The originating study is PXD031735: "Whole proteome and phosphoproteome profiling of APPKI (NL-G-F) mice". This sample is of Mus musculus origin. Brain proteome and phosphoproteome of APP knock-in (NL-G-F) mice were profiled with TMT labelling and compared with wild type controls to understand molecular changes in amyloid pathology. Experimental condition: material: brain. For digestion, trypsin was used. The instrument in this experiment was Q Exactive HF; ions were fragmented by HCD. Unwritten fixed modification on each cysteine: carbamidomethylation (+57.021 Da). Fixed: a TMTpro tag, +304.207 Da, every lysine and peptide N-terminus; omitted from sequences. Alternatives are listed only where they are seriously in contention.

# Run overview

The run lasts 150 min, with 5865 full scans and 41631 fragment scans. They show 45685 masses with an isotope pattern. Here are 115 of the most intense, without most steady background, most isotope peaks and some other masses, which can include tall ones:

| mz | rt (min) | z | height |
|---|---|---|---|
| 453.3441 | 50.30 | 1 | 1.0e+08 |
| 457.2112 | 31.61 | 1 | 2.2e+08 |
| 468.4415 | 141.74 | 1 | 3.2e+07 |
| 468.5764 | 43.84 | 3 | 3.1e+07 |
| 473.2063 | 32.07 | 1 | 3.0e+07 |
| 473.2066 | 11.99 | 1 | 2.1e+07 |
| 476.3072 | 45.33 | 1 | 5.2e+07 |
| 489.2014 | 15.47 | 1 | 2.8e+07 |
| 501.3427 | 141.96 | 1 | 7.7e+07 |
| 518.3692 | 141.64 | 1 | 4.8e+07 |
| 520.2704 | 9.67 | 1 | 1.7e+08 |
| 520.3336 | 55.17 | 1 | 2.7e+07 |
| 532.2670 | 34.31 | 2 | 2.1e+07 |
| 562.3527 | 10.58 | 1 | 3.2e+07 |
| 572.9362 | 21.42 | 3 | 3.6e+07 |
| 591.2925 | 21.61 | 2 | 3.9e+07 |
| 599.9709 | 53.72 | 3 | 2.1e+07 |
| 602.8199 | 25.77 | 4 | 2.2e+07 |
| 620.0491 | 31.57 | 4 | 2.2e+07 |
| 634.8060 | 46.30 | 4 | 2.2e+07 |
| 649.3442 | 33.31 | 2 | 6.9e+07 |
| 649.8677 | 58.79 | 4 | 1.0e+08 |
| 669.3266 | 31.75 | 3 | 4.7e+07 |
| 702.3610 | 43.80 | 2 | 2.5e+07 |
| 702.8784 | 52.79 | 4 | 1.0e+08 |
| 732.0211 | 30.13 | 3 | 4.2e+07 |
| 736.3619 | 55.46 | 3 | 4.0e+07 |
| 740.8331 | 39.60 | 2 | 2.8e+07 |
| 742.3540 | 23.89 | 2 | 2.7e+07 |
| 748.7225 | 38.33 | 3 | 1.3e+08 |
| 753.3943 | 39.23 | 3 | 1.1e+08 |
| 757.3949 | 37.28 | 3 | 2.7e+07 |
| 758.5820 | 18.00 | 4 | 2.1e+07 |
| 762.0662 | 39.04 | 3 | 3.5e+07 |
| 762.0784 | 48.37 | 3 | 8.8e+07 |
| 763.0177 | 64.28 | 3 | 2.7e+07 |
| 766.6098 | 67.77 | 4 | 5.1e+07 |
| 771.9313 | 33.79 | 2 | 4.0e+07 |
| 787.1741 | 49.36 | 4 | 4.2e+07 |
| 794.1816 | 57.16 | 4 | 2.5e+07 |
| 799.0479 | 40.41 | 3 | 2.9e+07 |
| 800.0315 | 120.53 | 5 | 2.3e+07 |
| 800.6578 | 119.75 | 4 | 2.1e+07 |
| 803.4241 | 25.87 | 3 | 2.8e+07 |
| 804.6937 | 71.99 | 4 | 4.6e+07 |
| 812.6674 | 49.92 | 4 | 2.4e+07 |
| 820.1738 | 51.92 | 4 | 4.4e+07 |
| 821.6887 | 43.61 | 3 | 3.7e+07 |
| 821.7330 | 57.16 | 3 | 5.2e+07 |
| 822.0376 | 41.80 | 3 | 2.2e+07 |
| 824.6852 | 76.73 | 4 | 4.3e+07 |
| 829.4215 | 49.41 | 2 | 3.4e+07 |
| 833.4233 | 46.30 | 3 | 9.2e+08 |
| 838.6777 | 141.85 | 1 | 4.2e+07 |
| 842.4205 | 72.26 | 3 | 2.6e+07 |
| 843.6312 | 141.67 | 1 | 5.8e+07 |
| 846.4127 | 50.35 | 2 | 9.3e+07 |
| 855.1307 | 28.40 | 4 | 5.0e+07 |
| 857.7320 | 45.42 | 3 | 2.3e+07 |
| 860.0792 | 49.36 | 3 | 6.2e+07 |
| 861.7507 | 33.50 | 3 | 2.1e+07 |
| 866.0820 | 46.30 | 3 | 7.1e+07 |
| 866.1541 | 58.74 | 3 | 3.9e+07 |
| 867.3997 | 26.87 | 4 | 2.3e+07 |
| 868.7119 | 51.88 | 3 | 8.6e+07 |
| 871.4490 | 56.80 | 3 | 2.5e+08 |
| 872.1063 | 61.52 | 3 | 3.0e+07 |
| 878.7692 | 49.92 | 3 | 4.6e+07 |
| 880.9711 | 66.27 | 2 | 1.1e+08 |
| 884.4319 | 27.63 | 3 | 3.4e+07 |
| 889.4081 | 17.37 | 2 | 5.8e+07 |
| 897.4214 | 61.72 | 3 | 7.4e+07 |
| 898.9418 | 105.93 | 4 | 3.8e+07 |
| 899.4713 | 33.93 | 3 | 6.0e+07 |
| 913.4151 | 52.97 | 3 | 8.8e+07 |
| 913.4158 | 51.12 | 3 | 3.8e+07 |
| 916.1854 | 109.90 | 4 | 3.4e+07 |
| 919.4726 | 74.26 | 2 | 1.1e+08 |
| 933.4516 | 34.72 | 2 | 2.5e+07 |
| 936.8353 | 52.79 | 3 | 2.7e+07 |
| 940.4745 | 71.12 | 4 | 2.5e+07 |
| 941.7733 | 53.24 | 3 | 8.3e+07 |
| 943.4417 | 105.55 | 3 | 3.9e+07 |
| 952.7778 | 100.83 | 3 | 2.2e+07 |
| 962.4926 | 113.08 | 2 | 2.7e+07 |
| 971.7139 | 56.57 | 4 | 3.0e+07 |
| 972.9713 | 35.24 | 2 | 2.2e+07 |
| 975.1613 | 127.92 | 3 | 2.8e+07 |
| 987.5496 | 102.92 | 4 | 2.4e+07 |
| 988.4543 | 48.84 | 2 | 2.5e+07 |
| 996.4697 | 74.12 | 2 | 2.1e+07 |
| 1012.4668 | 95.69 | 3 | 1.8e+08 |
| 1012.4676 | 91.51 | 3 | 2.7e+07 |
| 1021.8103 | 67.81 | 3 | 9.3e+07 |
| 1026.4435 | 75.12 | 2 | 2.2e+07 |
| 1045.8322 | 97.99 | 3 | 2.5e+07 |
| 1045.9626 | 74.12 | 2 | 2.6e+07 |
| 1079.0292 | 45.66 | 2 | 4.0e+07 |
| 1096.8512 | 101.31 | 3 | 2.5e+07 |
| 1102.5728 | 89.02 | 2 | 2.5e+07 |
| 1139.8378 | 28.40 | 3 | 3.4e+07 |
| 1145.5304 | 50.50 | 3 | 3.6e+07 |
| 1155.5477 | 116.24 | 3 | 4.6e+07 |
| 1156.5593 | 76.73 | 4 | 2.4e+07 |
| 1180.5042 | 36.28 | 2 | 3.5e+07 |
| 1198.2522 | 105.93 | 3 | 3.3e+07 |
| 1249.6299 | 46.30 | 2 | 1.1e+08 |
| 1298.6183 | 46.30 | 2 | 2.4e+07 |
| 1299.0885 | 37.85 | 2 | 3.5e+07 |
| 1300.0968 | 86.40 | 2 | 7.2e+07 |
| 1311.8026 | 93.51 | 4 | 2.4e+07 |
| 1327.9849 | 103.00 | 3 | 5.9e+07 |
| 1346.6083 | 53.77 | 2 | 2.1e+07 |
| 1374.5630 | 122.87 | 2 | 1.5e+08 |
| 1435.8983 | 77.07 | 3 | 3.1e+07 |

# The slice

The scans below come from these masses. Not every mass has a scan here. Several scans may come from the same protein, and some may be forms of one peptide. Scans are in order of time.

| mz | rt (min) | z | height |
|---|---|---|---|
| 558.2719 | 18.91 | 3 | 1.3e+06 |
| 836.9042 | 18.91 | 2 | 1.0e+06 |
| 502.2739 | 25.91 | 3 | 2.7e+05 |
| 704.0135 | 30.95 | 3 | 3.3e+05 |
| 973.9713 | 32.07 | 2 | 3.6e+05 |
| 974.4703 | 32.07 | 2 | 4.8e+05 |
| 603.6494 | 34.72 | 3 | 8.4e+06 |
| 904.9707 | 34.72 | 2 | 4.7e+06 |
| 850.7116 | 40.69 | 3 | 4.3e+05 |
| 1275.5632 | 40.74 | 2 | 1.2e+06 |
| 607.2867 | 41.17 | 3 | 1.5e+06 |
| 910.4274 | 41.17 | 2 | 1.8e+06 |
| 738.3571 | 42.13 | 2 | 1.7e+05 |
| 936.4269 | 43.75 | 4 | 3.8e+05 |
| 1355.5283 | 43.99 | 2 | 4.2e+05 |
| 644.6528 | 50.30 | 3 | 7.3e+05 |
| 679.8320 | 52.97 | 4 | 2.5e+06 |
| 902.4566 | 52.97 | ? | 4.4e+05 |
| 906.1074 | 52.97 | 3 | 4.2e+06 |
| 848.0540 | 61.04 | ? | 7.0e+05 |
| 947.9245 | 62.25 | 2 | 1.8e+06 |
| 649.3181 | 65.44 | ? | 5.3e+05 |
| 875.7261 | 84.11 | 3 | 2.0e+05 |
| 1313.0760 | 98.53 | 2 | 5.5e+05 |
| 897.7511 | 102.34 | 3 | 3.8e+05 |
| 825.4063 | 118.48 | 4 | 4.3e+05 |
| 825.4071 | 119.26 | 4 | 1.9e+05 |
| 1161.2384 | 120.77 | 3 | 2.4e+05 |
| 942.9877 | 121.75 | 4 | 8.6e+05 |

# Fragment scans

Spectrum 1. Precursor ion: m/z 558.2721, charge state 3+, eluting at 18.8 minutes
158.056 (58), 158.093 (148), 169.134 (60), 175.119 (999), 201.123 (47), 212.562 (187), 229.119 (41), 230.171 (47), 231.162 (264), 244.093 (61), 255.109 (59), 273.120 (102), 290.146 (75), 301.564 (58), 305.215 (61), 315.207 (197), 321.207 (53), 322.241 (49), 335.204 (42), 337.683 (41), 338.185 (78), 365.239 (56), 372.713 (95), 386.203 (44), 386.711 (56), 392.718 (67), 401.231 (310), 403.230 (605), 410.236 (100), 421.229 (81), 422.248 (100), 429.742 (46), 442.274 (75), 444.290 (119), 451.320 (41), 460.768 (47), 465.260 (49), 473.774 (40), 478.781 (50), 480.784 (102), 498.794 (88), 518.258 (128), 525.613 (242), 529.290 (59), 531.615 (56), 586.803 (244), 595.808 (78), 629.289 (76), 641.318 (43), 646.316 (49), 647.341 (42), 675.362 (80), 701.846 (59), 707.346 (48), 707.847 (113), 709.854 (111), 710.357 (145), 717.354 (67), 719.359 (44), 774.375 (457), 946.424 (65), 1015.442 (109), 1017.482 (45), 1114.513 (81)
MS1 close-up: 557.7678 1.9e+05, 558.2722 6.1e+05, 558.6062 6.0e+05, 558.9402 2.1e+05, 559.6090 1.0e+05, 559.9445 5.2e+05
Labelled peaks:
ion	m/z
y1-NH3	158.093
y1	175.119
int. DL-CO	201.123
int. DL	229.119
b1 2+	231.162
int. QD	244.093
y2-NH3	273.120
y2	290.146
whole tag	305.215
b3-H3PO4 2+	315.207
y3-NH3	386.203
b5-H3PO4 2+	401.231
y3	403.230
b6-H3PO4 2+	429.742
b7-H3PO4 2+	465.260
y4	518.258
precursor-H3PO4 3+	525.613
b8-H3PO4 2+	529.290
b9-H3PO4 2+	586.803
y5-NH3	629.289
y5	646.316
b3-NH3	710.357
y6	717.354
y7	774.375
y9	946.424
y10-H3PO4	1015.442
y11-H3PO4	1114.513
Proposed peptides:
1. RVS[+79.9663]GDGAQDLDR	very high, 99%
Protein: Insulin receptor substrate 2 (Irs2, P81122)

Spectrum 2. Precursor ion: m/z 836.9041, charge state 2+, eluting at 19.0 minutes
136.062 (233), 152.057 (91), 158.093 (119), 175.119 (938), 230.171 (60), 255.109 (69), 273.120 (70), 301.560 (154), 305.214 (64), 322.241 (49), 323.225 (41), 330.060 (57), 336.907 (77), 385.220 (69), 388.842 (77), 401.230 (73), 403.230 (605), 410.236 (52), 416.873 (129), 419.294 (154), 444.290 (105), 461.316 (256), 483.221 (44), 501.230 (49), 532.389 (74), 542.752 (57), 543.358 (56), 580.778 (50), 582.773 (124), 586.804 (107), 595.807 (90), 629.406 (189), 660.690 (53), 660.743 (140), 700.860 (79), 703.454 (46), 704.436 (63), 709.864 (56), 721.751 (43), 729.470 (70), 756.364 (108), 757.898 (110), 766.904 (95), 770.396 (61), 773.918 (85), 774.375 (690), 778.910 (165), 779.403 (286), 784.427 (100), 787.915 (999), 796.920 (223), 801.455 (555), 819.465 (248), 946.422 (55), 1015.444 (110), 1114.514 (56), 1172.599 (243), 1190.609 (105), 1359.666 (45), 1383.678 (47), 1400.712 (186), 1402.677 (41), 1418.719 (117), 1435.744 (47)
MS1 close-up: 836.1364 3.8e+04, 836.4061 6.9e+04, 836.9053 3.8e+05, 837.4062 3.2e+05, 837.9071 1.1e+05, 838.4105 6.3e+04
The same neutral mass as scan 1, at another charge and at about the same time. The peaks in common include that scan's y1, y3, y7 and y9.
Labelled peaks:
ion	m/z
y1-NH3	158.093
y1	175.119
y2-NH3	273.120
whole tag	305.214
y3-H2O	385.220
y3	403.230
b1	461.316
y4-NH3	501.230
a2	532.389
b2-NH3	543.358
b9-H3PO4 2+	586.804
b3-H3PO4	629.406
b11-H3PO4 2+	700.860
y7-H2O	756.364
y7	774.375
precursor-H3PO4 2+	787.915
b5-H3PO4	801.455
y9	946.422
y10-H3PO4	1015.444
y11-H3PO4	1114.514
b9-H3PO4	1172.599
b11-H3PO4	1400.712
Proposed peptides:
1. RVS[+79.9663]GDGAQDLDR	very high, 99%
Protein: Insulin receptor substrate 2 (Irs2, P81122)

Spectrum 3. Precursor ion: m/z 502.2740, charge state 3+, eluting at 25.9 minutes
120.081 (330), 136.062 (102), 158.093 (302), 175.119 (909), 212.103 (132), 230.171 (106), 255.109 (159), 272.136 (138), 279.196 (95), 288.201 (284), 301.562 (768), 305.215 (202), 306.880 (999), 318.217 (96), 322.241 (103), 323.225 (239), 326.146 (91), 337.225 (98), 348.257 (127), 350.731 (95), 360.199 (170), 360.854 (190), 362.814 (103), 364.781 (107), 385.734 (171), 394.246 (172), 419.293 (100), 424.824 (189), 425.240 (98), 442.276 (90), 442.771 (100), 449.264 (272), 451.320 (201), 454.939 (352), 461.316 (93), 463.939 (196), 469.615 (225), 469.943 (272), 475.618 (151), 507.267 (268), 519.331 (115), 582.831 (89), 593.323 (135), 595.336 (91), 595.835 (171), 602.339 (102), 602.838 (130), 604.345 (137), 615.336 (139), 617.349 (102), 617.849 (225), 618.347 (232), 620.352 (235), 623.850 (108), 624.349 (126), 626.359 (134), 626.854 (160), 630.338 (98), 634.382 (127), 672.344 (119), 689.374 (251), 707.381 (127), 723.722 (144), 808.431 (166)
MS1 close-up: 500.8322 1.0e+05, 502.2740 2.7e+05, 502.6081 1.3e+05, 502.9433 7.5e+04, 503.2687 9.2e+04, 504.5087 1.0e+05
Labelled peaks:
ion	m/z
immonium F	120.081
y1-NH3	158.093
y1	175.119
y2-NH3	272.136
whole tag	305.215
b3-H3PO4 2+	350.731
y3	360.199
b4-H3PO4 2+	394.246
b1	461.316
precursor-H3PO4 3+	469.615
y4	507.267
y5	620.352
y6-H2O	689.374
y6	707.381
Proposed peptides:
1. RRT[+79.9663]SLFANR	moderate, 75%
2. RRTS[+79.9663]LFANR	very low, 15%
Protein: Arf-GAP with GTPase, ANK repeat and PH domain-containing protein 2 (Agap2, Q3UHD9)

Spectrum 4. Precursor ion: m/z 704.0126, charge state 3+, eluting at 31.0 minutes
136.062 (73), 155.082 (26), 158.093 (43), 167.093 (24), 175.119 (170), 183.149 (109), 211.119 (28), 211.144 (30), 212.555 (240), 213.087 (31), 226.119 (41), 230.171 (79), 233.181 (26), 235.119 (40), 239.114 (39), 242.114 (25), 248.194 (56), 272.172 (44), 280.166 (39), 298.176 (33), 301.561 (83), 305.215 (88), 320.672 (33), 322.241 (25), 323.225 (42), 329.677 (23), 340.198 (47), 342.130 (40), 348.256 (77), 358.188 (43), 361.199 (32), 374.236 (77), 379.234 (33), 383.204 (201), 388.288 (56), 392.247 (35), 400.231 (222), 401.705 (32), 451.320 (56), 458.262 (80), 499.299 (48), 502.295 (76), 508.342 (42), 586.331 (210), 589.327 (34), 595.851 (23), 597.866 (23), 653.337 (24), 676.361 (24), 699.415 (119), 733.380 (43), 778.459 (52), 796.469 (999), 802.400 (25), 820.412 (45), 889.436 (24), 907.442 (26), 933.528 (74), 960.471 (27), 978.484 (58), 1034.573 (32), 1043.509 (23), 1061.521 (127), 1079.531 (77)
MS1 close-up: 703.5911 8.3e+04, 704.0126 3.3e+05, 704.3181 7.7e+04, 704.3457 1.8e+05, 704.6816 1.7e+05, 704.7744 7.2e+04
Labelled peaks:
ion	m/z
int. PG	155.082
y1-NH3	158.093
y1	175.119
int. PI-CO	183.149
int. TH-CO	211.119
int. PI	211.144
int. PGA	226.119
int. HP	235.119
int. TH	239.114
int. PIS-H2O	280.166
int. PIS	298.176
whole tag	305.215
y4-NH3	383.204
b1	392.247
y4	400.231
y9-H2O 2+	458.262
y5	499.299
b2-H2O	502.295
y6	586.331
b3-H3PO4	589.327
b4-H3PO4	676.361
y7	699.415
b5-H3PO4	733.380
y8-H2O	778.459
y8	796.469
b6-H3PO4	820.412
b7-H3PO4	907.442
y9	933.528
b8-H3PO4	978.484
y10	1034.573
b9-H3PO4	1079.531
Proposed peptides:
1. SQS[+79.9663]SGSSATHPISVPGAR	low, 50%
2. S[+79.9663]QSSGSSATHPISVPGAR	very low, 20%
3. SQSS[+79.9663]GSSATHPISVPGAR	very low, 15%
4. SQSSGS[+79.9663]SATHPISVPGAR	very low, 5%
Protein: Insulin receptor substrate 2 (Irs2, P81122)

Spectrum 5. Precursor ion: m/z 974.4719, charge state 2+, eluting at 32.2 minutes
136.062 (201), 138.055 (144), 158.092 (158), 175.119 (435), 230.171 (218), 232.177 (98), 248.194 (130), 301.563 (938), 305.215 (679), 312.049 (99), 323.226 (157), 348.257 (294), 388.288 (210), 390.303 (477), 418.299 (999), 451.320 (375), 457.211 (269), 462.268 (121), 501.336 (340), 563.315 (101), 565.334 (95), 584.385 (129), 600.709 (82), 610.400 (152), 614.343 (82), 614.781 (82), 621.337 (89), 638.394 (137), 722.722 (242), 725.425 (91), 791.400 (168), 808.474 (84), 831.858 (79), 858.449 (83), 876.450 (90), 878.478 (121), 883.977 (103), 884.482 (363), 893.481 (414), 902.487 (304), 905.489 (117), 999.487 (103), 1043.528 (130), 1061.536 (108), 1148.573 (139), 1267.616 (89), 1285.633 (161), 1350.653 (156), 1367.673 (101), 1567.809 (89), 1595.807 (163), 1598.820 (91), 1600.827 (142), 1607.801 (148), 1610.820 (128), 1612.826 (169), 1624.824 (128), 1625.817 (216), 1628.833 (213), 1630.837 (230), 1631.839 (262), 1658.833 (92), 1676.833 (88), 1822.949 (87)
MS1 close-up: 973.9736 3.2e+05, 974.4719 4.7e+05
Labelled peaks:
ion	m/z
y1-NH3	158.092
y1	175.119
whole tag	305.215
a1	390.303
b1	418.299
y4	462.268
b2-CH4SO	501.336
y5	563.315
b2	565.334
b3-CH4SO	638.394
b4-CH4SO	725.425
y7	791.400
b5-H2O	858.449
b5	876.450
Proposed peptides:
1. LM[+15.9949]HSSS[+79.9663]LNNTSISR picked at isotope +1	low, 45%
2. LM[+15.9949]HS[+79.9663]SSLNNTSISR picked at isotope +1	very low, 20%
3. LM[+15.9949]HSS[+79.9663]SLNNTSISR picked at isotope +1	very low, 20%
4. something unlisted	very low, 15%
Protein: Phosphodiesterase (Pde4b, Q8VBU5)

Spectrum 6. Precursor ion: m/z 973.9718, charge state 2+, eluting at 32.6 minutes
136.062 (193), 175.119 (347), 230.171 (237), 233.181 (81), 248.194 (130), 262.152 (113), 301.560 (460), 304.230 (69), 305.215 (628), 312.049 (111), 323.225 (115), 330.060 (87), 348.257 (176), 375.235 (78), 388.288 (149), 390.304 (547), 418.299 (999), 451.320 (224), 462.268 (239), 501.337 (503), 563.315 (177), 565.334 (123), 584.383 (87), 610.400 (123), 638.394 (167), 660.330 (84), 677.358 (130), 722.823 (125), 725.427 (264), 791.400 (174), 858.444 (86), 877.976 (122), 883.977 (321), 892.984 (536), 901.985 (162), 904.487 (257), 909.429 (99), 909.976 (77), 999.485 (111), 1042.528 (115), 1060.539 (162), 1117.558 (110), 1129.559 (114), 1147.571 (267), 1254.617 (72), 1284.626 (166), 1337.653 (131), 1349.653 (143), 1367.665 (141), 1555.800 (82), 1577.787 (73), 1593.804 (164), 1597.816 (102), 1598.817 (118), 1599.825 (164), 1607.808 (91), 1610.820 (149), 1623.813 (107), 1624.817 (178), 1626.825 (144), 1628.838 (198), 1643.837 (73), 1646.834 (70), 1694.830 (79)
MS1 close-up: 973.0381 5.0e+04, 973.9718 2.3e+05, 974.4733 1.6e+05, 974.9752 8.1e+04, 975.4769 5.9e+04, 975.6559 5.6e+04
Labelled peaks:
ion	m/z
y1	175.119
y2	262.152
whole tag	305.215
y3	375.235
a1	390.304
b1	418.299
y4	462.268
b2-CH4SO	501.337
y5	563.315
b2	565.334
b3-CH4SO	638.394
y6-NH3	660.330
y6	677.358
b4-CH4SO	725.427
y7	791.400
b5-H2O	858.444
y8	904.487
y10-H3PO4	1060.539
y11-H3PO4	1147.571
y12-H3PO4	1284.626
Proposed peptides:
1. LM[+15.9949]HSSS[+79.9663]LNNTSISR	moderate, 65%
2. LM[+15.9949]HSS[+79.9663]SLNNTSISR	very low, 35%
Protein: Phosphodiesterase (Pde4b, Q8VBU5)

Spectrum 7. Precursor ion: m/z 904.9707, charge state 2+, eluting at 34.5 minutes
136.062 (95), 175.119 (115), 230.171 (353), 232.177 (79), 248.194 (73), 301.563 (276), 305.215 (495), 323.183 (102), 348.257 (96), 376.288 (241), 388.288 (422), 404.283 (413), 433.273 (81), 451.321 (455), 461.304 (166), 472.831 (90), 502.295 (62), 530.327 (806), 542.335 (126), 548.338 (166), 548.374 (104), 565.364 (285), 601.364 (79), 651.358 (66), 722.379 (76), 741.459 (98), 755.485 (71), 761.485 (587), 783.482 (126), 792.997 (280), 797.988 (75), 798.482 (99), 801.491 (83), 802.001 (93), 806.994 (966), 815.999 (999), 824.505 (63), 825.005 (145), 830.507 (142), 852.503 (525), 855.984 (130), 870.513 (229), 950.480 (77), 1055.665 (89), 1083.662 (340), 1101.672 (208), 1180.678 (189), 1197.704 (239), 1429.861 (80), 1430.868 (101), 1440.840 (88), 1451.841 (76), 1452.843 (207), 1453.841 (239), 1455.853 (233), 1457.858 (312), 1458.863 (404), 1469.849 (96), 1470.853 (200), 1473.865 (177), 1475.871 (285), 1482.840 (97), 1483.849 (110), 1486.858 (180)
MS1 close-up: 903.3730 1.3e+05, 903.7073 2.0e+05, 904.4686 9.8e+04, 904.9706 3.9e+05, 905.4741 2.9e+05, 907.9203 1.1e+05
Labelled peaks:
ion	m/z
whole tag	305.215
a1	376.288
b1	404.283
y1	451.321
b2	461.304
b3-H3PO4	530.327
y7-H3PO4 2+	542.335
y2-NH3	548.338
y2	565.364
y4	761.485
b5-H3PO4	783.482
y5-H3PO4	830.507
precursor-H3PO4 2+	855.984
b6-H3PO4	950.480
y7-H3PO4	1083.662
Proposed peptides:
1. VGS[+79.9663]PRS[+79.9663]PVNK	very high, 99%
Protein: Astrotactin-1 (Astn1, Q61137)

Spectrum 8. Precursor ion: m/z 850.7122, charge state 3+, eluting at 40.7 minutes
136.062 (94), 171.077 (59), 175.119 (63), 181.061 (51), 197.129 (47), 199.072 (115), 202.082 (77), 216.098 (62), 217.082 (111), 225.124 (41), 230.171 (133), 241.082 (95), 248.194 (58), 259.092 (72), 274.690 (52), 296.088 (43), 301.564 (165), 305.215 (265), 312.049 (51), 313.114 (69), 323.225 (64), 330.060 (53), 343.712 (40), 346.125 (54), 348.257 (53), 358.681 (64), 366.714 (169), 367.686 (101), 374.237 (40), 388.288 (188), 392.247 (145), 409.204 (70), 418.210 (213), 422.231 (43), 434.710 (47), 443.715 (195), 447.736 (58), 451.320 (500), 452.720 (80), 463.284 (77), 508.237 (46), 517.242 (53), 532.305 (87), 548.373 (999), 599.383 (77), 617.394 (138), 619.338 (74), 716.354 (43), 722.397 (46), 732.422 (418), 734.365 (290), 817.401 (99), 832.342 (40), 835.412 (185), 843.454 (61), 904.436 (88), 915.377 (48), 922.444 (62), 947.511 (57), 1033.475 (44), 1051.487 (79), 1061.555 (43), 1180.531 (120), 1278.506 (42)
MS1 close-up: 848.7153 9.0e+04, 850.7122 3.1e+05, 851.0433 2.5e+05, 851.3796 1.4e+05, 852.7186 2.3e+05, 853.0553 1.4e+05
Labelled peaks:
ion	m/z
int. DT-H2O	199.072
int. NS	202.082
int. SQ	216.098
int. DT	217.082
int. EE-H2O	241.082
int. EE	259.092
y2 2+	274.690
whole tag	305.215
int. SEE	346.125
y4-H3PO4 2+	366.714
b1	392.247
y1	451.320
b2	463.284
b3-H3PO4	532.305
y2	548.373
y3-H3PO4	617.394
b4-H3PO4	619.338
y4-H3PO4	732.422
b5-H3PO4	734.365
b5	832.342
b6-H3PO4	835.412
b6-H2O	915.377
b7-H3PO4	922.444
y6-H3PO4	947.511
b8-H3PO4	1051.487
y7-H3PO4	1061.555
b9-H3PO4	1180.531
b9	1278.506
Proposed peptides:
1. SAS[+79.9663]SDTSEELNSQDS[+79.9663]PK	moderate, 75%
2. SASS[+79.9663]DTSEELNSQDS[+79.9663]PK	very low, 25%
Protein: Na(+)/H(+) exchange regulatory cofactor NHE-RF1 (Nherf1, P70441)

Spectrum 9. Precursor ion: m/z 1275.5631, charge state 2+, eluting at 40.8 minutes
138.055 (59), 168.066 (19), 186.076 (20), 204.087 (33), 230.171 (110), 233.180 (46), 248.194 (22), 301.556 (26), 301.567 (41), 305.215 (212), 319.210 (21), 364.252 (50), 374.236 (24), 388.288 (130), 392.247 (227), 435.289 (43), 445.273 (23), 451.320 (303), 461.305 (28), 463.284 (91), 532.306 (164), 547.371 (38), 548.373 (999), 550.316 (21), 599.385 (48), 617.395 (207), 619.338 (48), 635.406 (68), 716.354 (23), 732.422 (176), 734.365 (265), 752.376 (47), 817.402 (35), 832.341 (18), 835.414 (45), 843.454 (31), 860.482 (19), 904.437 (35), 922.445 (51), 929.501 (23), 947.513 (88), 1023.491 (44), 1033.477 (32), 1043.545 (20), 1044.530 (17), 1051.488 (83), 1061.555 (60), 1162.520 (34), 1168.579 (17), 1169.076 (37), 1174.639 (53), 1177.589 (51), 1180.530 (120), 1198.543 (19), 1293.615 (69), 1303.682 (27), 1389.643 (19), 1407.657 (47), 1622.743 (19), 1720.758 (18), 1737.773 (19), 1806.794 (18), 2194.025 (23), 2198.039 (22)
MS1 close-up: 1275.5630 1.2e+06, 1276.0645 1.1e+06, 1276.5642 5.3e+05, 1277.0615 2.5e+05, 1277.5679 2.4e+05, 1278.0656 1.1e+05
Labelled peaks:
ion	m/z
whole tag	305.215
a1	364.252
b1	392.247
a2	435.289
b2-H2O	445.273
y1	451.320
b2	463.284
b3-H2O	532.306
y2	548.373
b3	550.316
y3-H3PO4	617.395
b4-H3PO4	619.338
y4-H3PO4	732.422
b5-H3PO4	734.365
b5	832.341
b6-H3PO4	835.414
y5-H3PO4	860.482
b7-H3PO4	922.445
y6-H3PO4	947.513
b8-H3PO4	1051.488
y7-H3PO4	1061.555
y8-H3PO4	1174.639
b9-H3PO4	1180.530
b10-H3PO4	1293.615
y9-H3PO4	1303.682
b11-H3PO4	1407.657
b13-H3PO4	1622.743
b14-H3PO4	1737.773
Proposed peptides:
1. SASS[+79.9663]DTSEELNSQDS[+79.9663]PK	low, 45%
2. SASSDT[+79.9663]SEELNSQDS[+79.9663]PK	very low, 25%
3. SASSDTS[+79.9663]EELNSQDS[+79.9663]PK	very low, 20%
4. SAS[+79.9663]SDTSEELNSQDS[+79.9663]PK	very low, 10%
Protein: Na(+)/H(+) exchange regulatory cofactor NHE-RF1 (Nherf1, P70441)

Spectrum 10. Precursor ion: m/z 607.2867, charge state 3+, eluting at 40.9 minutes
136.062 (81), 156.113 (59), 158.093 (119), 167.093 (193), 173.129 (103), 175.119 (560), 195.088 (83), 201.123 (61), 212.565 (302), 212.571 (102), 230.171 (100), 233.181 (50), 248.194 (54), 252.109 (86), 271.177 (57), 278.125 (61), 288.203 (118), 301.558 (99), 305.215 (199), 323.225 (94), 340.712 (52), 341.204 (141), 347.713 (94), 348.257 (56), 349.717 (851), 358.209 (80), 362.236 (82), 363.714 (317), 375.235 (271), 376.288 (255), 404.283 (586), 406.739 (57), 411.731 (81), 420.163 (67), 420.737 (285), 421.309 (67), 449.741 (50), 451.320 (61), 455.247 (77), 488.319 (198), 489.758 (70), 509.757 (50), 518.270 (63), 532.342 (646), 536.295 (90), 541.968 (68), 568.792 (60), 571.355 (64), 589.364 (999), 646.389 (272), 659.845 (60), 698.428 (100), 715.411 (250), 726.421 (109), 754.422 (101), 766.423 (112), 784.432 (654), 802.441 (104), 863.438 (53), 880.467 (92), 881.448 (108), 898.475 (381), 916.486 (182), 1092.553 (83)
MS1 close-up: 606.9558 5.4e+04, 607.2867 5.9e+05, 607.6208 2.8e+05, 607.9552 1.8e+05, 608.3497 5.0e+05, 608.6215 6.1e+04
Labelled peaks:
ion	m/z
y1-NH3	158.093
int. GH-CO	167.093
int. LS-CO	173.129
y1	175.119
int. GH	195.088
int. LS	201.123
int. HN	252.109
y2-NH3	271.177
y2	288.203
whole tag	305.215
y3-NH3	358.209
b4 2+	363.714
y3	375.235
a1	376.288
b1	404.283
b5-H2O 2+	411.731
b5 2+	420.737
b6-H3PO4 2+	455.247
y4	488.319
b2	532.342
b3-H2O	571.355
b3	589.364
a4	698.428
y7-H3PO4	715.411
b4	726.421
Proposed peptides:
1. VQGHNS[+79.9663]SGT[+79.9663]LSIR	moderate, 75%
2. VQGHNS[+79.9663]S[+79.9663]GTLSIR	very low, 25%
Protein: Astrotactin-1 (Astn1, Q61137)

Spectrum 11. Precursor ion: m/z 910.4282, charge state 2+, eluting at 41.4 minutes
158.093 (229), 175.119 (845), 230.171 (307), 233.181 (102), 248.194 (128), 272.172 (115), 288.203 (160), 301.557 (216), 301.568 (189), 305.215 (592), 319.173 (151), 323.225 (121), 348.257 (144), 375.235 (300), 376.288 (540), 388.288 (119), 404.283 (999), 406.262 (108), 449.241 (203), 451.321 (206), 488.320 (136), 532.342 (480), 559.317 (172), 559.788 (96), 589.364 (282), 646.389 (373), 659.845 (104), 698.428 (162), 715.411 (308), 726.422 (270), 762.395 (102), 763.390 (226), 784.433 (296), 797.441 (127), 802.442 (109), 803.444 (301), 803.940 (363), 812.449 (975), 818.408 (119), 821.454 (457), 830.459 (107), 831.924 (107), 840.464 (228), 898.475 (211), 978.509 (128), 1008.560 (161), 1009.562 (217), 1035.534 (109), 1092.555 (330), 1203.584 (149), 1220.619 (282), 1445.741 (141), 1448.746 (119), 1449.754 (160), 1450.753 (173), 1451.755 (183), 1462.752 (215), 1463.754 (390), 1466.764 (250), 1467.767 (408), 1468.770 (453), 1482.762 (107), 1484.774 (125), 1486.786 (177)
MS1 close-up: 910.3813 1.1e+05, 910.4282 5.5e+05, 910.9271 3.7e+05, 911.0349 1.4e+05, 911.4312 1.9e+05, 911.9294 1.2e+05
Labelled peaks:
ion	m/z
y1-NH3	158.093
y1	175.119
y2	288.203
whole tag	305.215
y3	375.235
a1	376.288
b1	404.283
y4	488.320
b2	532.342
b3	589.364
y6	646.389
a4	698.428
y7-H3PO4	715.411
b4	726.422
b5	840.464
Proposed peptides:
1. VQGHNS[+79.9663]S[+79.9663]GTLSIR	moderate, 75%
2. VQGHNS[+79.9663]SGT[+79.9663]LSIR	very low, 25%
Protein: Astrotactin-1 (Astn1, Q61137)

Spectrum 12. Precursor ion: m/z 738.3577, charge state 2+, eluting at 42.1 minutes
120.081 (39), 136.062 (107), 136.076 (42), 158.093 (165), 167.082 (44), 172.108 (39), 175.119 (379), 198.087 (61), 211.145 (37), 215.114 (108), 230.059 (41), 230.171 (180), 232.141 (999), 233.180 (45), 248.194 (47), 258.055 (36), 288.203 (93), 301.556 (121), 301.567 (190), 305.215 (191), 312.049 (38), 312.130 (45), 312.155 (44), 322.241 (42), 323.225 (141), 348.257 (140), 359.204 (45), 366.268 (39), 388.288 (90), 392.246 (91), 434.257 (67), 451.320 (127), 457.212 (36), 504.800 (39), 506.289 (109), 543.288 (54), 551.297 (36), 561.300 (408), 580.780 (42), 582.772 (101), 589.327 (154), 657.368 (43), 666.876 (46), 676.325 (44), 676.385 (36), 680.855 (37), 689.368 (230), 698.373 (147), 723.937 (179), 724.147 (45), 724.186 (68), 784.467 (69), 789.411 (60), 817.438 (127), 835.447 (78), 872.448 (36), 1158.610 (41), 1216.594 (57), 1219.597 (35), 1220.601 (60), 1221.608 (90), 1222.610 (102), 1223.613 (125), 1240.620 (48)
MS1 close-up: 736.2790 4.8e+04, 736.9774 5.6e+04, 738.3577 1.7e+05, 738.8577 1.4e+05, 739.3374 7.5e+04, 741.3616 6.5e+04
Labelled peaks:
ion	m/z
y1-NH3	158.093
y1	175.119
y2-NH3	215.114
y2	232.141
whole tag	305.215
b1	392.246
b2	506.289
y5-H2O	543.288
y5	561.300
b3-H3PO4	589.327
y6	676.325
precursor-H3PO4 2+	689.368
y7	789.411
b5-H3PO4	817.438
y8-H3PO4	872.448
Proposed peptides:
1. SNT[+79.9663]LDITDGR	very high, 99%
Protein: FRY like transcription coactivator (Fryl, F8VQ05)

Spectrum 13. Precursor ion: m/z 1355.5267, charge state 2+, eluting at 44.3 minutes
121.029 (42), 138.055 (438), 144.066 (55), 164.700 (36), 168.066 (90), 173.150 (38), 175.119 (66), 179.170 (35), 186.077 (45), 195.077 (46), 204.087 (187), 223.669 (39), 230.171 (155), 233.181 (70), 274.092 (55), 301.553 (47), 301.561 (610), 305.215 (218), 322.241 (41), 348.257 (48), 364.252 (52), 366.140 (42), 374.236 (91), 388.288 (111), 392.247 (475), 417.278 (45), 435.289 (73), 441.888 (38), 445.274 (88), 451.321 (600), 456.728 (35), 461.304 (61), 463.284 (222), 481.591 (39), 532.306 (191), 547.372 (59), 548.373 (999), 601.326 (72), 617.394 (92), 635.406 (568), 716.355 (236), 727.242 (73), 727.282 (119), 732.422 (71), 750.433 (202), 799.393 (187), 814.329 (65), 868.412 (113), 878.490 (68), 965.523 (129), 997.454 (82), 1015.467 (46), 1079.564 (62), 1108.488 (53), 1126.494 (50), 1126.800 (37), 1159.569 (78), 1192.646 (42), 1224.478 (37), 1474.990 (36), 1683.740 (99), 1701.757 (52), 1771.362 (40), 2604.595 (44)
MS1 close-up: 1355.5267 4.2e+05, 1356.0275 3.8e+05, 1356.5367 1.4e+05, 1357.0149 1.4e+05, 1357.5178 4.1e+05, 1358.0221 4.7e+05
Labelled peaks:
ion	m/z
whole tag	305.215
a1	364.252
b1	392.247
a2	435.289
b2-H2O	445.274
y1	451.321
b2	463.284
b3-H3PO4	532.306
y2	548.373
y3-H2O	617.394
y3	635.406
y4-H2O	732.422
y4	750.433
b5-H3PO4	814.329
y5	878.490
y6	965.523
y7	1079.564
y8	1192.646
Proposed peptides:
1. SAS[+79.9663]S[+79.9663]DT[+79.9663]S[+79.9663]EELNSQDSPK	very high, 98%
Protein: Na(+)/H(+) exchange regulatory cofactor NHE-RF1 (Nherf1, P70441)

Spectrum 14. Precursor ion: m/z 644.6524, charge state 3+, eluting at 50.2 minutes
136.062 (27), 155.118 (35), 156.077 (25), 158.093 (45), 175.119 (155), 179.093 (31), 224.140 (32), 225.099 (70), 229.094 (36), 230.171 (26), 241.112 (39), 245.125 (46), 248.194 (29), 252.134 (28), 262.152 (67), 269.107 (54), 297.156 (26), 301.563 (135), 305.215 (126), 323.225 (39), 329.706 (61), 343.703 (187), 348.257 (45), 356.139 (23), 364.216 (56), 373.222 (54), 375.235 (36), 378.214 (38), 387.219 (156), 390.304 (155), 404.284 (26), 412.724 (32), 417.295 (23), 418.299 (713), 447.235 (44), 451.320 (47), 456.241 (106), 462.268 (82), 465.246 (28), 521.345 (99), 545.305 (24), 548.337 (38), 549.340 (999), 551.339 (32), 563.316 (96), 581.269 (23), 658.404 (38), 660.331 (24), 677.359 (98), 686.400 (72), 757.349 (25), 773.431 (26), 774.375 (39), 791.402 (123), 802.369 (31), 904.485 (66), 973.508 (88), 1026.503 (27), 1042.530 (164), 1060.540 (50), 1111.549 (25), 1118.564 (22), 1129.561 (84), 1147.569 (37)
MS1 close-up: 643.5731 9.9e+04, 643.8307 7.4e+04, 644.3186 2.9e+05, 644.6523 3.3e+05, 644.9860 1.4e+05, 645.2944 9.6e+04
Labelled peaks:
ion	m/z
y1-NH3	158.093
y1	175.119
int. HS	225.099
int. NN	229.094
int. MH-CO	241.112
y2-NH3	245.125
y2	262.152
int. MH	269.107
whole tag	305.215
b3 2+	343.703
int. MHS	356.139
y3	375.235
b4-H2O 2+	378.214
b4 2+	387.219
a1	390.304
b1	418.299
y4	462.268
b6-H3PO4 2+	465.246
a2	521.345
y5-H2O	545.305
b2	549.340
y5	563.316
a3	658.404
y6-NH3	660.331
y6	677.359
b3	686.400
b4	773.431
y7-NH3	774.375
y7	791.402
y8	904.485
y9-H3PO4	973.508
y10-H3PO4	1060.540
y11-H3PO4	1147.569
Proposed peptides:
1. LMHSSS[+79.9663]LNNTSISR picked at isotope +1	high, 85%
2. LMHSS[+79.9663]SLNNTSISR picked at isotope +1	very low, 15%
Protein: Phosphodiesterase (Pde4b, Q8VBU5)

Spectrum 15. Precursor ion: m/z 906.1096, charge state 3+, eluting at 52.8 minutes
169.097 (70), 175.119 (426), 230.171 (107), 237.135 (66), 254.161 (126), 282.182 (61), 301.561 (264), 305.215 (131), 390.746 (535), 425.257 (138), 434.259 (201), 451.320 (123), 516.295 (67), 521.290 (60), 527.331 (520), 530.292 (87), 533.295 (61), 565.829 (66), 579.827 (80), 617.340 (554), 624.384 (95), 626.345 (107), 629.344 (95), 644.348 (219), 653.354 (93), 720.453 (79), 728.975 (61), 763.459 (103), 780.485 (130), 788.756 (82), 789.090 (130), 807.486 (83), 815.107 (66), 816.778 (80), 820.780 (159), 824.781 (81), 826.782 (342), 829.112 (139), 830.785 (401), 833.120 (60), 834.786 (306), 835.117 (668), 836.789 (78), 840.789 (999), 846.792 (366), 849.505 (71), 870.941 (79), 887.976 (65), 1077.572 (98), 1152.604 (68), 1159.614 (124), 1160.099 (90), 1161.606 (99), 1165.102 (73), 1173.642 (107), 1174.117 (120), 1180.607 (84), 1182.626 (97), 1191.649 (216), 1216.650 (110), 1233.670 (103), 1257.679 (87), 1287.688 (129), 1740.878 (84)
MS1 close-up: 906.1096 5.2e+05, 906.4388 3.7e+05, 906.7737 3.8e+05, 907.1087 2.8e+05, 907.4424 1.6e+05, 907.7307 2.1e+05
Labelled peaks:
ion	m/z
y1	175.119
int. PAL	282.182
whole tag	305.215
y7 2+	390.746
y8-H3PO4 2+	425.257
b1	434.259
b2	521.290
y5	527.331
b7-H3PO4 2+	530.292
y10-H3PO4 2+	533.295
b8-H3PO4 2+	579.827
y12-H3PO4 2+	617.340
b9-H3PO4 2+	644.348
y7-NH3	763.459
y7	780.485
y8-H3PO4	849.505
y17-H3PO4 2+	887.976
y12-H3PO4	1233.670
b9-H3PO4	1287.688
Proposed peptides:
1. ESS[+79.9663]REALVEPASES[+79.9663]PRPALAR	high, 90%
2. ES[+79.9663]SREALVEPASES[+79.9663]PRPALAR	very low, 10%
Protein: Na(+)/H(+) exchange regulatory cofactor NHE-RF1 (Nherf1, P70441)

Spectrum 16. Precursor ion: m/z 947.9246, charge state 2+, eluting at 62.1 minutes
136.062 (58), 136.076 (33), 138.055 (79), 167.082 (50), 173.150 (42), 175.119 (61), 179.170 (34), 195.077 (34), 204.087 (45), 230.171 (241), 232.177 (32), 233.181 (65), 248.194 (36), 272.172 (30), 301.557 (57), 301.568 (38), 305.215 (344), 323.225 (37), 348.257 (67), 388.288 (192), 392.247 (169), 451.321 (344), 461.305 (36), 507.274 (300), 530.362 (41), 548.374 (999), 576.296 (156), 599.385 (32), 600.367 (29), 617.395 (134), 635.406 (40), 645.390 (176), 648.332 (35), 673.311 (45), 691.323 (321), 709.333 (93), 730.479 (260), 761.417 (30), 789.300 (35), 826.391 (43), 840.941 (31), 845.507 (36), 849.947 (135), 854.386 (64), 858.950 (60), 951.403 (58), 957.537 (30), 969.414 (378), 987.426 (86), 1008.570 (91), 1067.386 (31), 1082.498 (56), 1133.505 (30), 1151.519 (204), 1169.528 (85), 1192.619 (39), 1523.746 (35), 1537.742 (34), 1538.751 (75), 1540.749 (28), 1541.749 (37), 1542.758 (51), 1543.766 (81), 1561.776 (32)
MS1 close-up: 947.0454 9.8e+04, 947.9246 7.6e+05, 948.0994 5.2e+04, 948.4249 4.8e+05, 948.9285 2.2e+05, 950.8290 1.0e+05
Labelled peaks:
ion	m/z
immonium Y	136.076
whole tag	305.215
b1	392.247
y1	451.321
b2	507.274
y2-H2O	530.362
y2	548.374
b3-H3PO4	576.296
y3-H3PO4	617.395
b4-H3PO4	691.323
y4-H3PO4	730.479
b4	789.300
y5-H3PO4	845.507
b5-H3PO4	854.386
b6-H3PO4	969.414
y6-H3PO4	1008.570
b6	1067.386
b7-H3PO4	1082.498
Proposed peptides:
1. SDS[+79.9663]DYDLS[+79.9663]PK	very high, 99%
Protein: Phosphodiesterase (Pde4b, Q8VBU5)

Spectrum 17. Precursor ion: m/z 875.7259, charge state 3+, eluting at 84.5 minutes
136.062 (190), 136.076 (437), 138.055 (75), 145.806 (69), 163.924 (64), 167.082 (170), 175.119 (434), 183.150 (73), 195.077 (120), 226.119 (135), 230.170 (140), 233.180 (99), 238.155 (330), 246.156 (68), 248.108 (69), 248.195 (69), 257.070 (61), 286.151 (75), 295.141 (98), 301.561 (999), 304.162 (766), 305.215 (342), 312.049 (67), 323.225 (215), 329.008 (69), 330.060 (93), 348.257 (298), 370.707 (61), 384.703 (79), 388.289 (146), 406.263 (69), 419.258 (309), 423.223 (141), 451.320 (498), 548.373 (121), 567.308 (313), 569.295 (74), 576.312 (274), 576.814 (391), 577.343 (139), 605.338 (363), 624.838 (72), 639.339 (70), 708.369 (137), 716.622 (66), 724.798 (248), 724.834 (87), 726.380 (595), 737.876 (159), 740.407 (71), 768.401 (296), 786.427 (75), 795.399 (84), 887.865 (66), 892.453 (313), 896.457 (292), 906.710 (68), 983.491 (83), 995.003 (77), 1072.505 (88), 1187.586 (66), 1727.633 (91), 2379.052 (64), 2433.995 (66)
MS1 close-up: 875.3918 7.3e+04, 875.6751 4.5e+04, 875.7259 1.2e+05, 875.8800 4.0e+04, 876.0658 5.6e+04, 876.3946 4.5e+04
Labelled peaks:
ion	m/z
immonium Y	136.076
y1	175.119
y2-H2O	286.151
y2	304.162
whole tag	305.215
b1	419.258
int. PPLD	423.223
a2	577.343
b2	605.338
y6-H2O	708.369
y6	726.380
a3	740.407
b3	768.401
y7-H3PO4	795.399
y8-H3PO4	892.453
b4	896.457
b5	983.491
b17-NH3	2433.995
Proposed peptides:
1. NWYQSM[+15.9949]IPQS[+79.9663]PS[+79.9663]PPLDER	high, 90%
Protein: Phosphodiesterase (Pde4b, Q8VBU5)

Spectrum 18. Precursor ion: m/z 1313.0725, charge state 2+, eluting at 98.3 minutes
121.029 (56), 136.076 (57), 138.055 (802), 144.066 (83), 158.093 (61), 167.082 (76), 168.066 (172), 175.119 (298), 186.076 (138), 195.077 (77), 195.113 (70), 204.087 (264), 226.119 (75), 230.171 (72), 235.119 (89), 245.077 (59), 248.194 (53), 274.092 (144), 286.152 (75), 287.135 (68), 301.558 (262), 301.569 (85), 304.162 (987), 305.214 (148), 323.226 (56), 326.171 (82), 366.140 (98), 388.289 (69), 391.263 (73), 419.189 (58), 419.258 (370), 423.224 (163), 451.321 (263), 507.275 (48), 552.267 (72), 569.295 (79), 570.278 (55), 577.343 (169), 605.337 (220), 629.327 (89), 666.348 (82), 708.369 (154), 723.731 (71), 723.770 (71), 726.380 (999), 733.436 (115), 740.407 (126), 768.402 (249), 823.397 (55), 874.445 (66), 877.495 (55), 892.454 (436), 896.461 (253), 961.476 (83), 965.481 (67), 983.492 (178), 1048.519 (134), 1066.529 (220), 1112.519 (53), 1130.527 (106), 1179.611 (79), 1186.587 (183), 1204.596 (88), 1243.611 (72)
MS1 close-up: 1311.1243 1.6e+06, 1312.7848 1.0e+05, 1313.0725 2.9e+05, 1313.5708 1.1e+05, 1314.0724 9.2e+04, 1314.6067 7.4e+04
The same neutral mass as scan 17, in a different charge state, but 14 min later. The peaks in common include scan 17's b1, b2, b3, b4, b5, y1, y2 and y6.
Labelled peaks:
ion	m/z
immonium Y	136.076
y1-NH3	158.093
y1	175.119
int. PP	195.113
int. PQ	226.119
int. DE	245.077
y2-H2O	286.152
y2-NH3	287.135
y2	304.162
whole tag	305.214
int. PLD	326.171
a1	391.263
y3	419.189
b1	419.258
int. PPLD	423.224
int. PPLDE	552.267
a2	577.343
b2	605.337
y5	629.327
y6-H2O	708.369
y6	726.380
a3	740.407
b3	768.402
y8-H3PO4	892.454
b4	896.461
b5-H2O	965.481
b5	983.492
b6-CH4SO	1066.529
b6-H2O	1112.519
b6	1130.527
b7-CH4SO	1179.611
b7	1243.611
Proposed peptides:
1. NWYQSM[+15.9949]IPQS[+79.9663]PS[+79.9663]PPLDER	very high, 99%
Protein: Phosphodiesterase (Pde4b, Q8VBU5)

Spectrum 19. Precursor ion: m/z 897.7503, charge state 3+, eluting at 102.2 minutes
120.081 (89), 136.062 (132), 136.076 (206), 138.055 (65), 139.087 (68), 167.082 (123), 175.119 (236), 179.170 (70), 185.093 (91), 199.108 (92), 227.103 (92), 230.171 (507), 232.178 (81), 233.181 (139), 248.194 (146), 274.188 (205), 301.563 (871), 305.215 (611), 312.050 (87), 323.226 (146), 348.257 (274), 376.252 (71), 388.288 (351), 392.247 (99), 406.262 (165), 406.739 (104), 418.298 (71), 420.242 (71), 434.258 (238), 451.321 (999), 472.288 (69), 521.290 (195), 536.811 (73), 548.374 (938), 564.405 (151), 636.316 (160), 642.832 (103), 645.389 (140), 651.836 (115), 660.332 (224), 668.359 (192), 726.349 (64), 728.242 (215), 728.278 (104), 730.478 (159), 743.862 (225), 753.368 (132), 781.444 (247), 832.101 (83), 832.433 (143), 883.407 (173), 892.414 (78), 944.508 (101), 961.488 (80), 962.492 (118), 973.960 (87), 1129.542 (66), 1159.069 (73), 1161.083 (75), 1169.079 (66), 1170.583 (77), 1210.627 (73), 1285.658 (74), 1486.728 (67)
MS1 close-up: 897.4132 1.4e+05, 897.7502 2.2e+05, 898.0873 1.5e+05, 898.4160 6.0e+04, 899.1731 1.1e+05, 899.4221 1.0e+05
Labelled peaks:
ion	m/z
immonium F	120.081
immonium Y	136.076
whole tag	305.215
a1	406.262
b1	434.258
y1	451.321
b2	521.290
y2	548.374
b8-H3PO4 2+	642.832
b3	668.359
y4-H3PO4	730.478
b10-H3PO4 2+	743.862
b4	781.444
b5	944.508
y8-H3PO4	1210.627
b10-H3PO4	1486.728
Proposed peptides:
1. ESFLYRS[+79.9663]DSDYDLS[+79.9663]PK picked at isotope +1	high, 85%
2. ESFLYRSDS[+79.9663]DYDLS[+79.9663]PK picked at isotope +1	very low, 10%
Protein: Phosphodiesterase (Pde4b, Q8VBU5)

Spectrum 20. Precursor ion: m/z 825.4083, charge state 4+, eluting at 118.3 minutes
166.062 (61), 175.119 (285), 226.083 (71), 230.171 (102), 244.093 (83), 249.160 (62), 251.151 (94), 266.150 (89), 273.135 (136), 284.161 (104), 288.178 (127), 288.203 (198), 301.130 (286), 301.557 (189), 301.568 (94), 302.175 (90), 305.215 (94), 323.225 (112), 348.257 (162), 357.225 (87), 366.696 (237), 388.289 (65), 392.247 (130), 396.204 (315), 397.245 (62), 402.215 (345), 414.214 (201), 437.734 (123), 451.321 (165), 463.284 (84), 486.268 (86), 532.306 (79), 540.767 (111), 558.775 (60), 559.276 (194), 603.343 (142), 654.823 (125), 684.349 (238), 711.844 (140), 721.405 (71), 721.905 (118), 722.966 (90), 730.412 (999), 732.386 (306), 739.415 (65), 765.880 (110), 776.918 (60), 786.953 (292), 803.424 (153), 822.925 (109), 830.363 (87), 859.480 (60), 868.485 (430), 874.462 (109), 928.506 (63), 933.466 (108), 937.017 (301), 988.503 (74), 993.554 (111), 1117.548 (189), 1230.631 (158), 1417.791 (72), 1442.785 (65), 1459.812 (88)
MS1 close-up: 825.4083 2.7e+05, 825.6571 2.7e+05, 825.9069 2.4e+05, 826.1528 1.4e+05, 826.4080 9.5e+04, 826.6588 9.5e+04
Labelled peaks:
ion	m/z
y1	175.119
int. NE-H2O	226.083
int. NE	244.093
int. IH	251.151
int. PSV-H2O	266.150
int. HY-CO	273.135
int. PSV	284.161
y2	288.203
int. HY	301.130
whole tag	305.215
y3-H3PO4	357.225
b1	392.247
int. IPSV	397.245
int. IHY	414.214
b2	463.284
y4-H3PO4	486.268
b3-H3PO4	532.306
b4-H3PO4	603.343
b11-H3PO4 2+	684.349
y14-H3PO4 2+	730.412
b5-H3PO4	732.386
b12-H3PO4 2+	765.880
y15-H3PO4 2+	786.953
b6-H3PO4	803.424
b5	830.363
y16-H3PO4 2+	868.485
b7-H3PO4	874.462
y17-H3PO4 2+	937.017
b8-H3PO4	988.503
y18-H3PO4 2+	993.554
b9-H3PO4	1117.548
b10-H3PO4	1230.631
y14-H3PO4	1459.812
Proposed peptides:
1. SAS[+79.9663]AEAANEIHYIPSVLIGGHGRES[+79.9663]LR	high, 95%
Protein: Astrotactin-1 (Astn1, Q61137)

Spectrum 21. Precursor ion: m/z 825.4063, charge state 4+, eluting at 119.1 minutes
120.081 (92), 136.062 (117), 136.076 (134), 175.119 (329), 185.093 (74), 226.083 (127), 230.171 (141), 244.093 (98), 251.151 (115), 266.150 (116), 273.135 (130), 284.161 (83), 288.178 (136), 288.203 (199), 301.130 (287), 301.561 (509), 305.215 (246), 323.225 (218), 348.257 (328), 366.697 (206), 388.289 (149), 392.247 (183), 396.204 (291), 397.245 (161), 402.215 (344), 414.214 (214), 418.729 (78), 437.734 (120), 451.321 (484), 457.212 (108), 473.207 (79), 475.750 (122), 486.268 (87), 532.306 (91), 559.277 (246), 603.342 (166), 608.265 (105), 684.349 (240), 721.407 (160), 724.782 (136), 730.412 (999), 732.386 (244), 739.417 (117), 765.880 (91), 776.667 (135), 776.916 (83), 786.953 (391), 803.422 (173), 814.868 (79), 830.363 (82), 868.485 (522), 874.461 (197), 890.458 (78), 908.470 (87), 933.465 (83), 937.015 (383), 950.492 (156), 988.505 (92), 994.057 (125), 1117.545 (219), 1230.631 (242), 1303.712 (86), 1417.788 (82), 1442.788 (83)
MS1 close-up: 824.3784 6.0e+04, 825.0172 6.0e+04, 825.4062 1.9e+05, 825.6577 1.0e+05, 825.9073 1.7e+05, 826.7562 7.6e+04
Same precursor as scan 20. Recurring here: that scan's b1, b5, y1 and y2.
Labelled peaks:
ion	m/z
immonium Y	136.076
y1	175.119
int. PS	185.093
int. NE-H2O	226.083
int. NE	244.093
int. IH	251.151
int. PSV-H2O	266.150
int. HY-CO	273.135
int. PSV	284.161
y2	288.203
int. HY	301.130
whole tag	305.215
b1	392.247
int. IPSV	397.245
int. IHY	414.214
y7-H3PO4 2+	418.729
y9-H3PO4 2+	475.750
y4-H3PO4	486.268
b3-H3PO4	532.306
b4-H3PO4	603.342
b11-H3PO4 2+	684.349
y14-H3PO4 2+	730.412
b5-H3PO4	732.386
b12-H3PO4 2+	765.880
y15-H3PO4 2+	786.953
b6-H3PO4	803.422
b12 2+	814.868
b5	830.363
y16-H3PO4 2+	868.485
b7-H3PO4	874.461
y16-H2O 2+	908.470
y17-H3PO4 2+	937.015
y9-H3PO4	950.492
b8-H3PO4	988.505
b9-H3PO4	1117.545
b10-H3PO4	1230.631
Proposed peptides:
1. SAS[+79.9663]AEAANEIHYIPSVLIGGHGRES[+79.9663]LR	high, 85%
2. S[+79.9663]ASAEAANEIHYIPSVLIGGHGRES[+79.9663]LR	very low, 15%
Protein: Astrotactin-1 (Astn1, Q61137)

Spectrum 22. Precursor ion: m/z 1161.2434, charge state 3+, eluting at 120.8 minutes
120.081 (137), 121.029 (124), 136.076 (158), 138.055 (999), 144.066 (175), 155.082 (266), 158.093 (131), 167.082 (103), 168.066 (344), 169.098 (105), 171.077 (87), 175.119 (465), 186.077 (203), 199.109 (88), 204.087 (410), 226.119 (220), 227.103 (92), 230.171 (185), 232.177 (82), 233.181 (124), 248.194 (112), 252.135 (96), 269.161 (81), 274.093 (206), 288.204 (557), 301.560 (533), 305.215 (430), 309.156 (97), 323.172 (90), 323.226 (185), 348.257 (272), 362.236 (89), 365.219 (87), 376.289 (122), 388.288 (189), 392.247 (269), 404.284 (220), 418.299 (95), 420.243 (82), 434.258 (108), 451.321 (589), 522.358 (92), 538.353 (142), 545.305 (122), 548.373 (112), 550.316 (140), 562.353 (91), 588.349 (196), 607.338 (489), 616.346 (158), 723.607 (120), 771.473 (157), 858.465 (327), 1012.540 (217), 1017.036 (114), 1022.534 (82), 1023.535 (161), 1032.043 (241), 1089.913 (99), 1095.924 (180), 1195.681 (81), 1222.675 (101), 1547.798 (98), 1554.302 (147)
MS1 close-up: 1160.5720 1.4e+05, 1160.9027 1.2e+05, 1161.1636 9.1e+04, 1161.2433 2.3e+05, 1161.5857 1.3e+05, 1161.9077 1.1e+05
Labelled peaks:
ion	m/z
y1-NH3	158.093
y1	175.119
int. GPP	252.135
y2	288.204
whole tag	305.215
int. GGPP	309.156
int. PGPL	365.219
b1	392.247
y5	545.305
b3	550.316
b4	607.338
y7	771.473
b7	858.465
b9	1012.540
b11	1222.675
Proposed peptides:
1. STGGPPGPGPLPGPQGLSSSS[+79.9663]GS[+79.9663]RELLGAELR picked at isotope +2	very low, 15%
2. STGGPPGPGPLPGPQGLS[+79.9663]SSSGS[+79.9663]RELLGAELR picked at isotope +2	very low, 10%
3. STGGPPGPGPLPGPQGLSS[+79.9663]SSGS[+79.9663]RELLGAELR picked at isotope +2	very low, 10%
4. STGGPPGPGPLPGPQGLSSS[+79.9663]SGS[+79.9663]RELLGAELR picked at isotope +2	very low, 10%
5. something unlisted	low, 55%
Protein: Arf-GAP with GTPase, ANK repeat and PH domain-containing protein 2 (Agap2, Q3UHD9), if the peptide is right

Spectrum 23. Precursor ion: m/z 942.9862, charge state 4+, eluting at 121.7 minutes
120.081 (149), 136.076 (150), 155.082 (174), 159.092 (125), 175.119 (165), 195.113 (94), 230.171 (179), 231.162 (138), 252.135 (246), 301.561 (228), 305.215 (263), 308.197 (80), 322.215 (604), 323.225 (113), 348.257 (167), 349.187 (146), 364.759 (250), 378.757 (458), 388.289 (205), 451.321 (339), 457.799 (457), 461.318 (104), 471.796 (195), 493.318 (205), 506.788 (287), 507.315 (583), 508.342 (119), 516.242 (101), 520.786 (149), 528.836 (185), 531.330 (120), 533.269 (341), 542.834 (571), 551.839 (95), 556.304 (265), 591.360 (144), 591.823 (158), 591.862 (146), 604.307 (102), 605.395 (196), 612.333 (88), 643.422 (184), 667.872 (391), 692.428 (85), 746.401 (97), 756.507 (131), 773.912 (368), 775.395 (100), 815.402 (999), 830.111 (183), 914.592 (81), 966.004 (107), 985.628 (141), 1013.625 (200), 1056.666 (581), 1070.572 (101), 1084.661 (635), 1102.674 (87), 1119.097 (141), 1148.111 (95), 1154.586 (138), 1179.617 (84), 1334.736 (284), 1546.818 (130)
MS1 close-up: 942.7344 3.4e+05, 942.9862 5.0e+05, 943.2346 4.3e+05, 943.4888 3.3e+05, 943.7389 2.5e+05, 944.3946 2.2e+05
Labelled peaks:
ion	m/z
int. PG	155.082
immonium W	159.092
y1	175.119
int. PP	195.113
b1 2+	231.162
int. PPG	252.135
whole tag	305.215
int. PPL	308.197
b3-H3PO4 2+	322.215
y3	349.187
b4-H3PO4 2+	378.757
b1	461.318
b5-H3PO4 2+	471.796
b6-H3PO4 2+	507.315
y5-NH3	516.242
b5 2+	520.786
y5	533.269
b7-H3PO4 2+	542.834
b6 2+	556.304
b8-H3PO4 2+	591.360
b7 2+	591.823
b8-H3PO4 2+ isotope	591.862
y6	604.307
b3-H3PO4	643.422
y11 2+	667.872
b4-H3PO4	756.507
y13 2+	773.912
y9	815.402
b6-H3PO4	1013.625
y20-H3PO4 2+	1070.572
b7-H3PO4	1084.661
y21-H3PO4 2+	1119.097
y11	1334.736
y13	1546.818
Proposed peptides:
1. RLS[+79.9663]LWAAPPGPPLSGGLS[+79.9663]PDSKPGGAPSSSR picked at isotope +1	high, 90%
2. RLS[+79.9663]LWAAPPGPPLS[+79.9663]GGLSPDSKPGGAPSSSR picked at isotope +1	very low, 10%
Protein: Arf-GAP with GTPase, ANK repeat and PH domain-containing protein 2 (Agap2, Q3UHD9)

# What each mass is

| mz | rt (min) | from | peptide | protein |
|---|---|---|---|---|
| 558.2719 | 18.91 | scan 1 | RVS[+79.9663]GDGAQDLDR | Irs2 |
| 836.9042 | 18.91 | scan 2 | RVS[+79.9663]GDGAQDLDR | Irs2 |
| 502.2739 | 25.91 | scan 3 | RRT[+79.9663]SLFANR (site uncertain) | Agap2 |
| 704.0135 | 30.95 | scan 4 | SQS[+79.9663]SGSSATHPISVPGAR (site uncertain) | Irs2 |
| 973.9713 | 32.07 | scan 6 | LM[+15.9949]HSSS[+79.9663]LNNTSISR (site uncertain) | Pde4b |
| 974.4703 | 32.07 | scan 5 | LM[+15.9949]HSSS[+79.9663]LNNTSISR picked at isotope +1 (site uncertain) | Pde4b |
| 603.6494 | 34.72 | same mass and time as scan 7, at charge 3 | VGS[+79.9663]PRS[+79.9663]PVNK | Astn1 |
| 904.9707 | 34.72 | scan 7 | VGS[+79.9663]PRS[+79.9663]PVNK | Astn1 |
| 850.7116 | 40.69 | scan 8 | SAS[+79.9663]SDTSEELNSQDS[+79.9663]PK (site uncertain) | Nherf1 |
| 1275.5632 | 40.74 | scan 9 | SASS[+79.9663]DTSEELNSQDS[+79.9663]PK (site uncertain) | Nherf1 |
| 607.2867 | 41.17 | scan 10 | VQGHNS[+79.9663]SGT[+79.9663]LSIR (site uncertain) | Astn1 |
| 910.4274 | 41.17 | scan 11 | VQGHNS[+79.9663]S[+79.9663]GTLSIR (site uncertain) | Astn1 |
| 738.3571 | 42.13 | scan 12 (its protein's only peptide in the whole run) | SNT[+79.9663]LDITDGR | Fryl (rests on one peptide) |
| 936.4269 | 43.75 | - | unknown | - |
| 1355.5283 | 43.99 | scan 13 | SAS[+79.9663]S[+79.9663]DT[+79.9663]S[+79.9663]EELNSQDSPK | Nherf1 |
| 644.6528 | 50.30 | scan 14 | LMHSSS[+79.9663]LNNTSISR picked at isotope +1 (site uncertain) | Pde4b |
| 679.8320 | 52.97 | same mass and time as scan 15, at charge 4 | ESS[+79.9663]REALVEPASES[+79.9663]PRPALAR (site uncertain) | Nherf1 |
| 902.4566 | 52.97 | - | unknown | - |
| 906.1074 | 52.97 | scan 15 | ESS[+79.9663]REALVEPASES[+79.9663]PRPALAR (site uncertain) | Nherf1 |
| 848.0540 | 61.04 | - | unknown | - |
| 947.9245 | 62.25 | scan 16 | SDS[+79.9663]DYDLS[+79.9663]PK | Pde4b |
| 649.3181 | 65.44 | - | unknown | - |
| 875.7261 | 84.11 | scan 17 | NWYQSM[+15.9949]IPQS[+79.9663]PS[+79.9663]PPLDER | Pde4b |
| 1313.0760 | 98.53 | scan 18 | NWYQSM[+15.9949]IPQS[+79.9663]PS[+79.9663]PPLDER | Pde4b |
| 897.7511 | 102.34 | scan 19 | ESFLYRS[+79.9663]DSDYDLS[+79.9663]PK picked at isotope +1 (site uncertain) | Pde4b |
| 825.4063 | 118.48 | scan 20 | SAS[+79.9663]AEAANEIHYIPSVLIGGHGRES[+79.9663]LR | Astn1 |
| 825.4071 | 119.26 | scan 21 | SAS[+79.9663]AEAANEIHYIPSVLIGGHGRES[+79.9663]LR (site uncertain) | Astn1 |
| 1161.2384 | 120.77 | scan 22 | STGGPPGPGPLPGPQGLSSSS[+79.9663]GS[+79.9663]RELLGAELR picked at isotope +2 (only a guess) | Agap2, if the peptide is right |
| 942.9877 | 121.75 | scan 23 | RLS[+79.9663]LWAAPPGPPLSGGLS[+79.9663]PDSKPGGAPSSSR picked at isotope +1 (site uncertain) | Agap2 |

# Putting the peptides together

- Scans 1, 2 and 4: 2 peptides of Insulin receptor substrate 2 (Irs2, P81122). These scans cover residues 303-320 and 554-565 of its 1321 residues.
- Scans 3 and 23: 2 peptides of Arf-GAP with GTPase, ANK repeat and PH domain-containing protein 2 (Agap2, Q3UHD9). These scans cover residues 111-141 and 639-647 of its 1186 residues. Scan 22 may belong here too.
- Scans 5, 6, 14, 16, 17, 18 and 19: 4 peptides of Phosphodiesterase (Pde4b, Q8VBU5). These scans cover residues 117-132, 299-312 and 635-652 of its 721 residues.
- Scans 7, 10, 11, 20 and 21: 3 peptides of Astrotactin-1 (Astn1, Q61137). These scans cover residues 192-218, 222-234 and 374-383 of its 1302 residues.
- Scans 8, 9, 13 and 15: 2 peptides of Na(+)/H(+) exchange regulatory cofactor NHE-RF1 (Nherf1, P70441). These scans cover residues 262-299 of its 355 residues.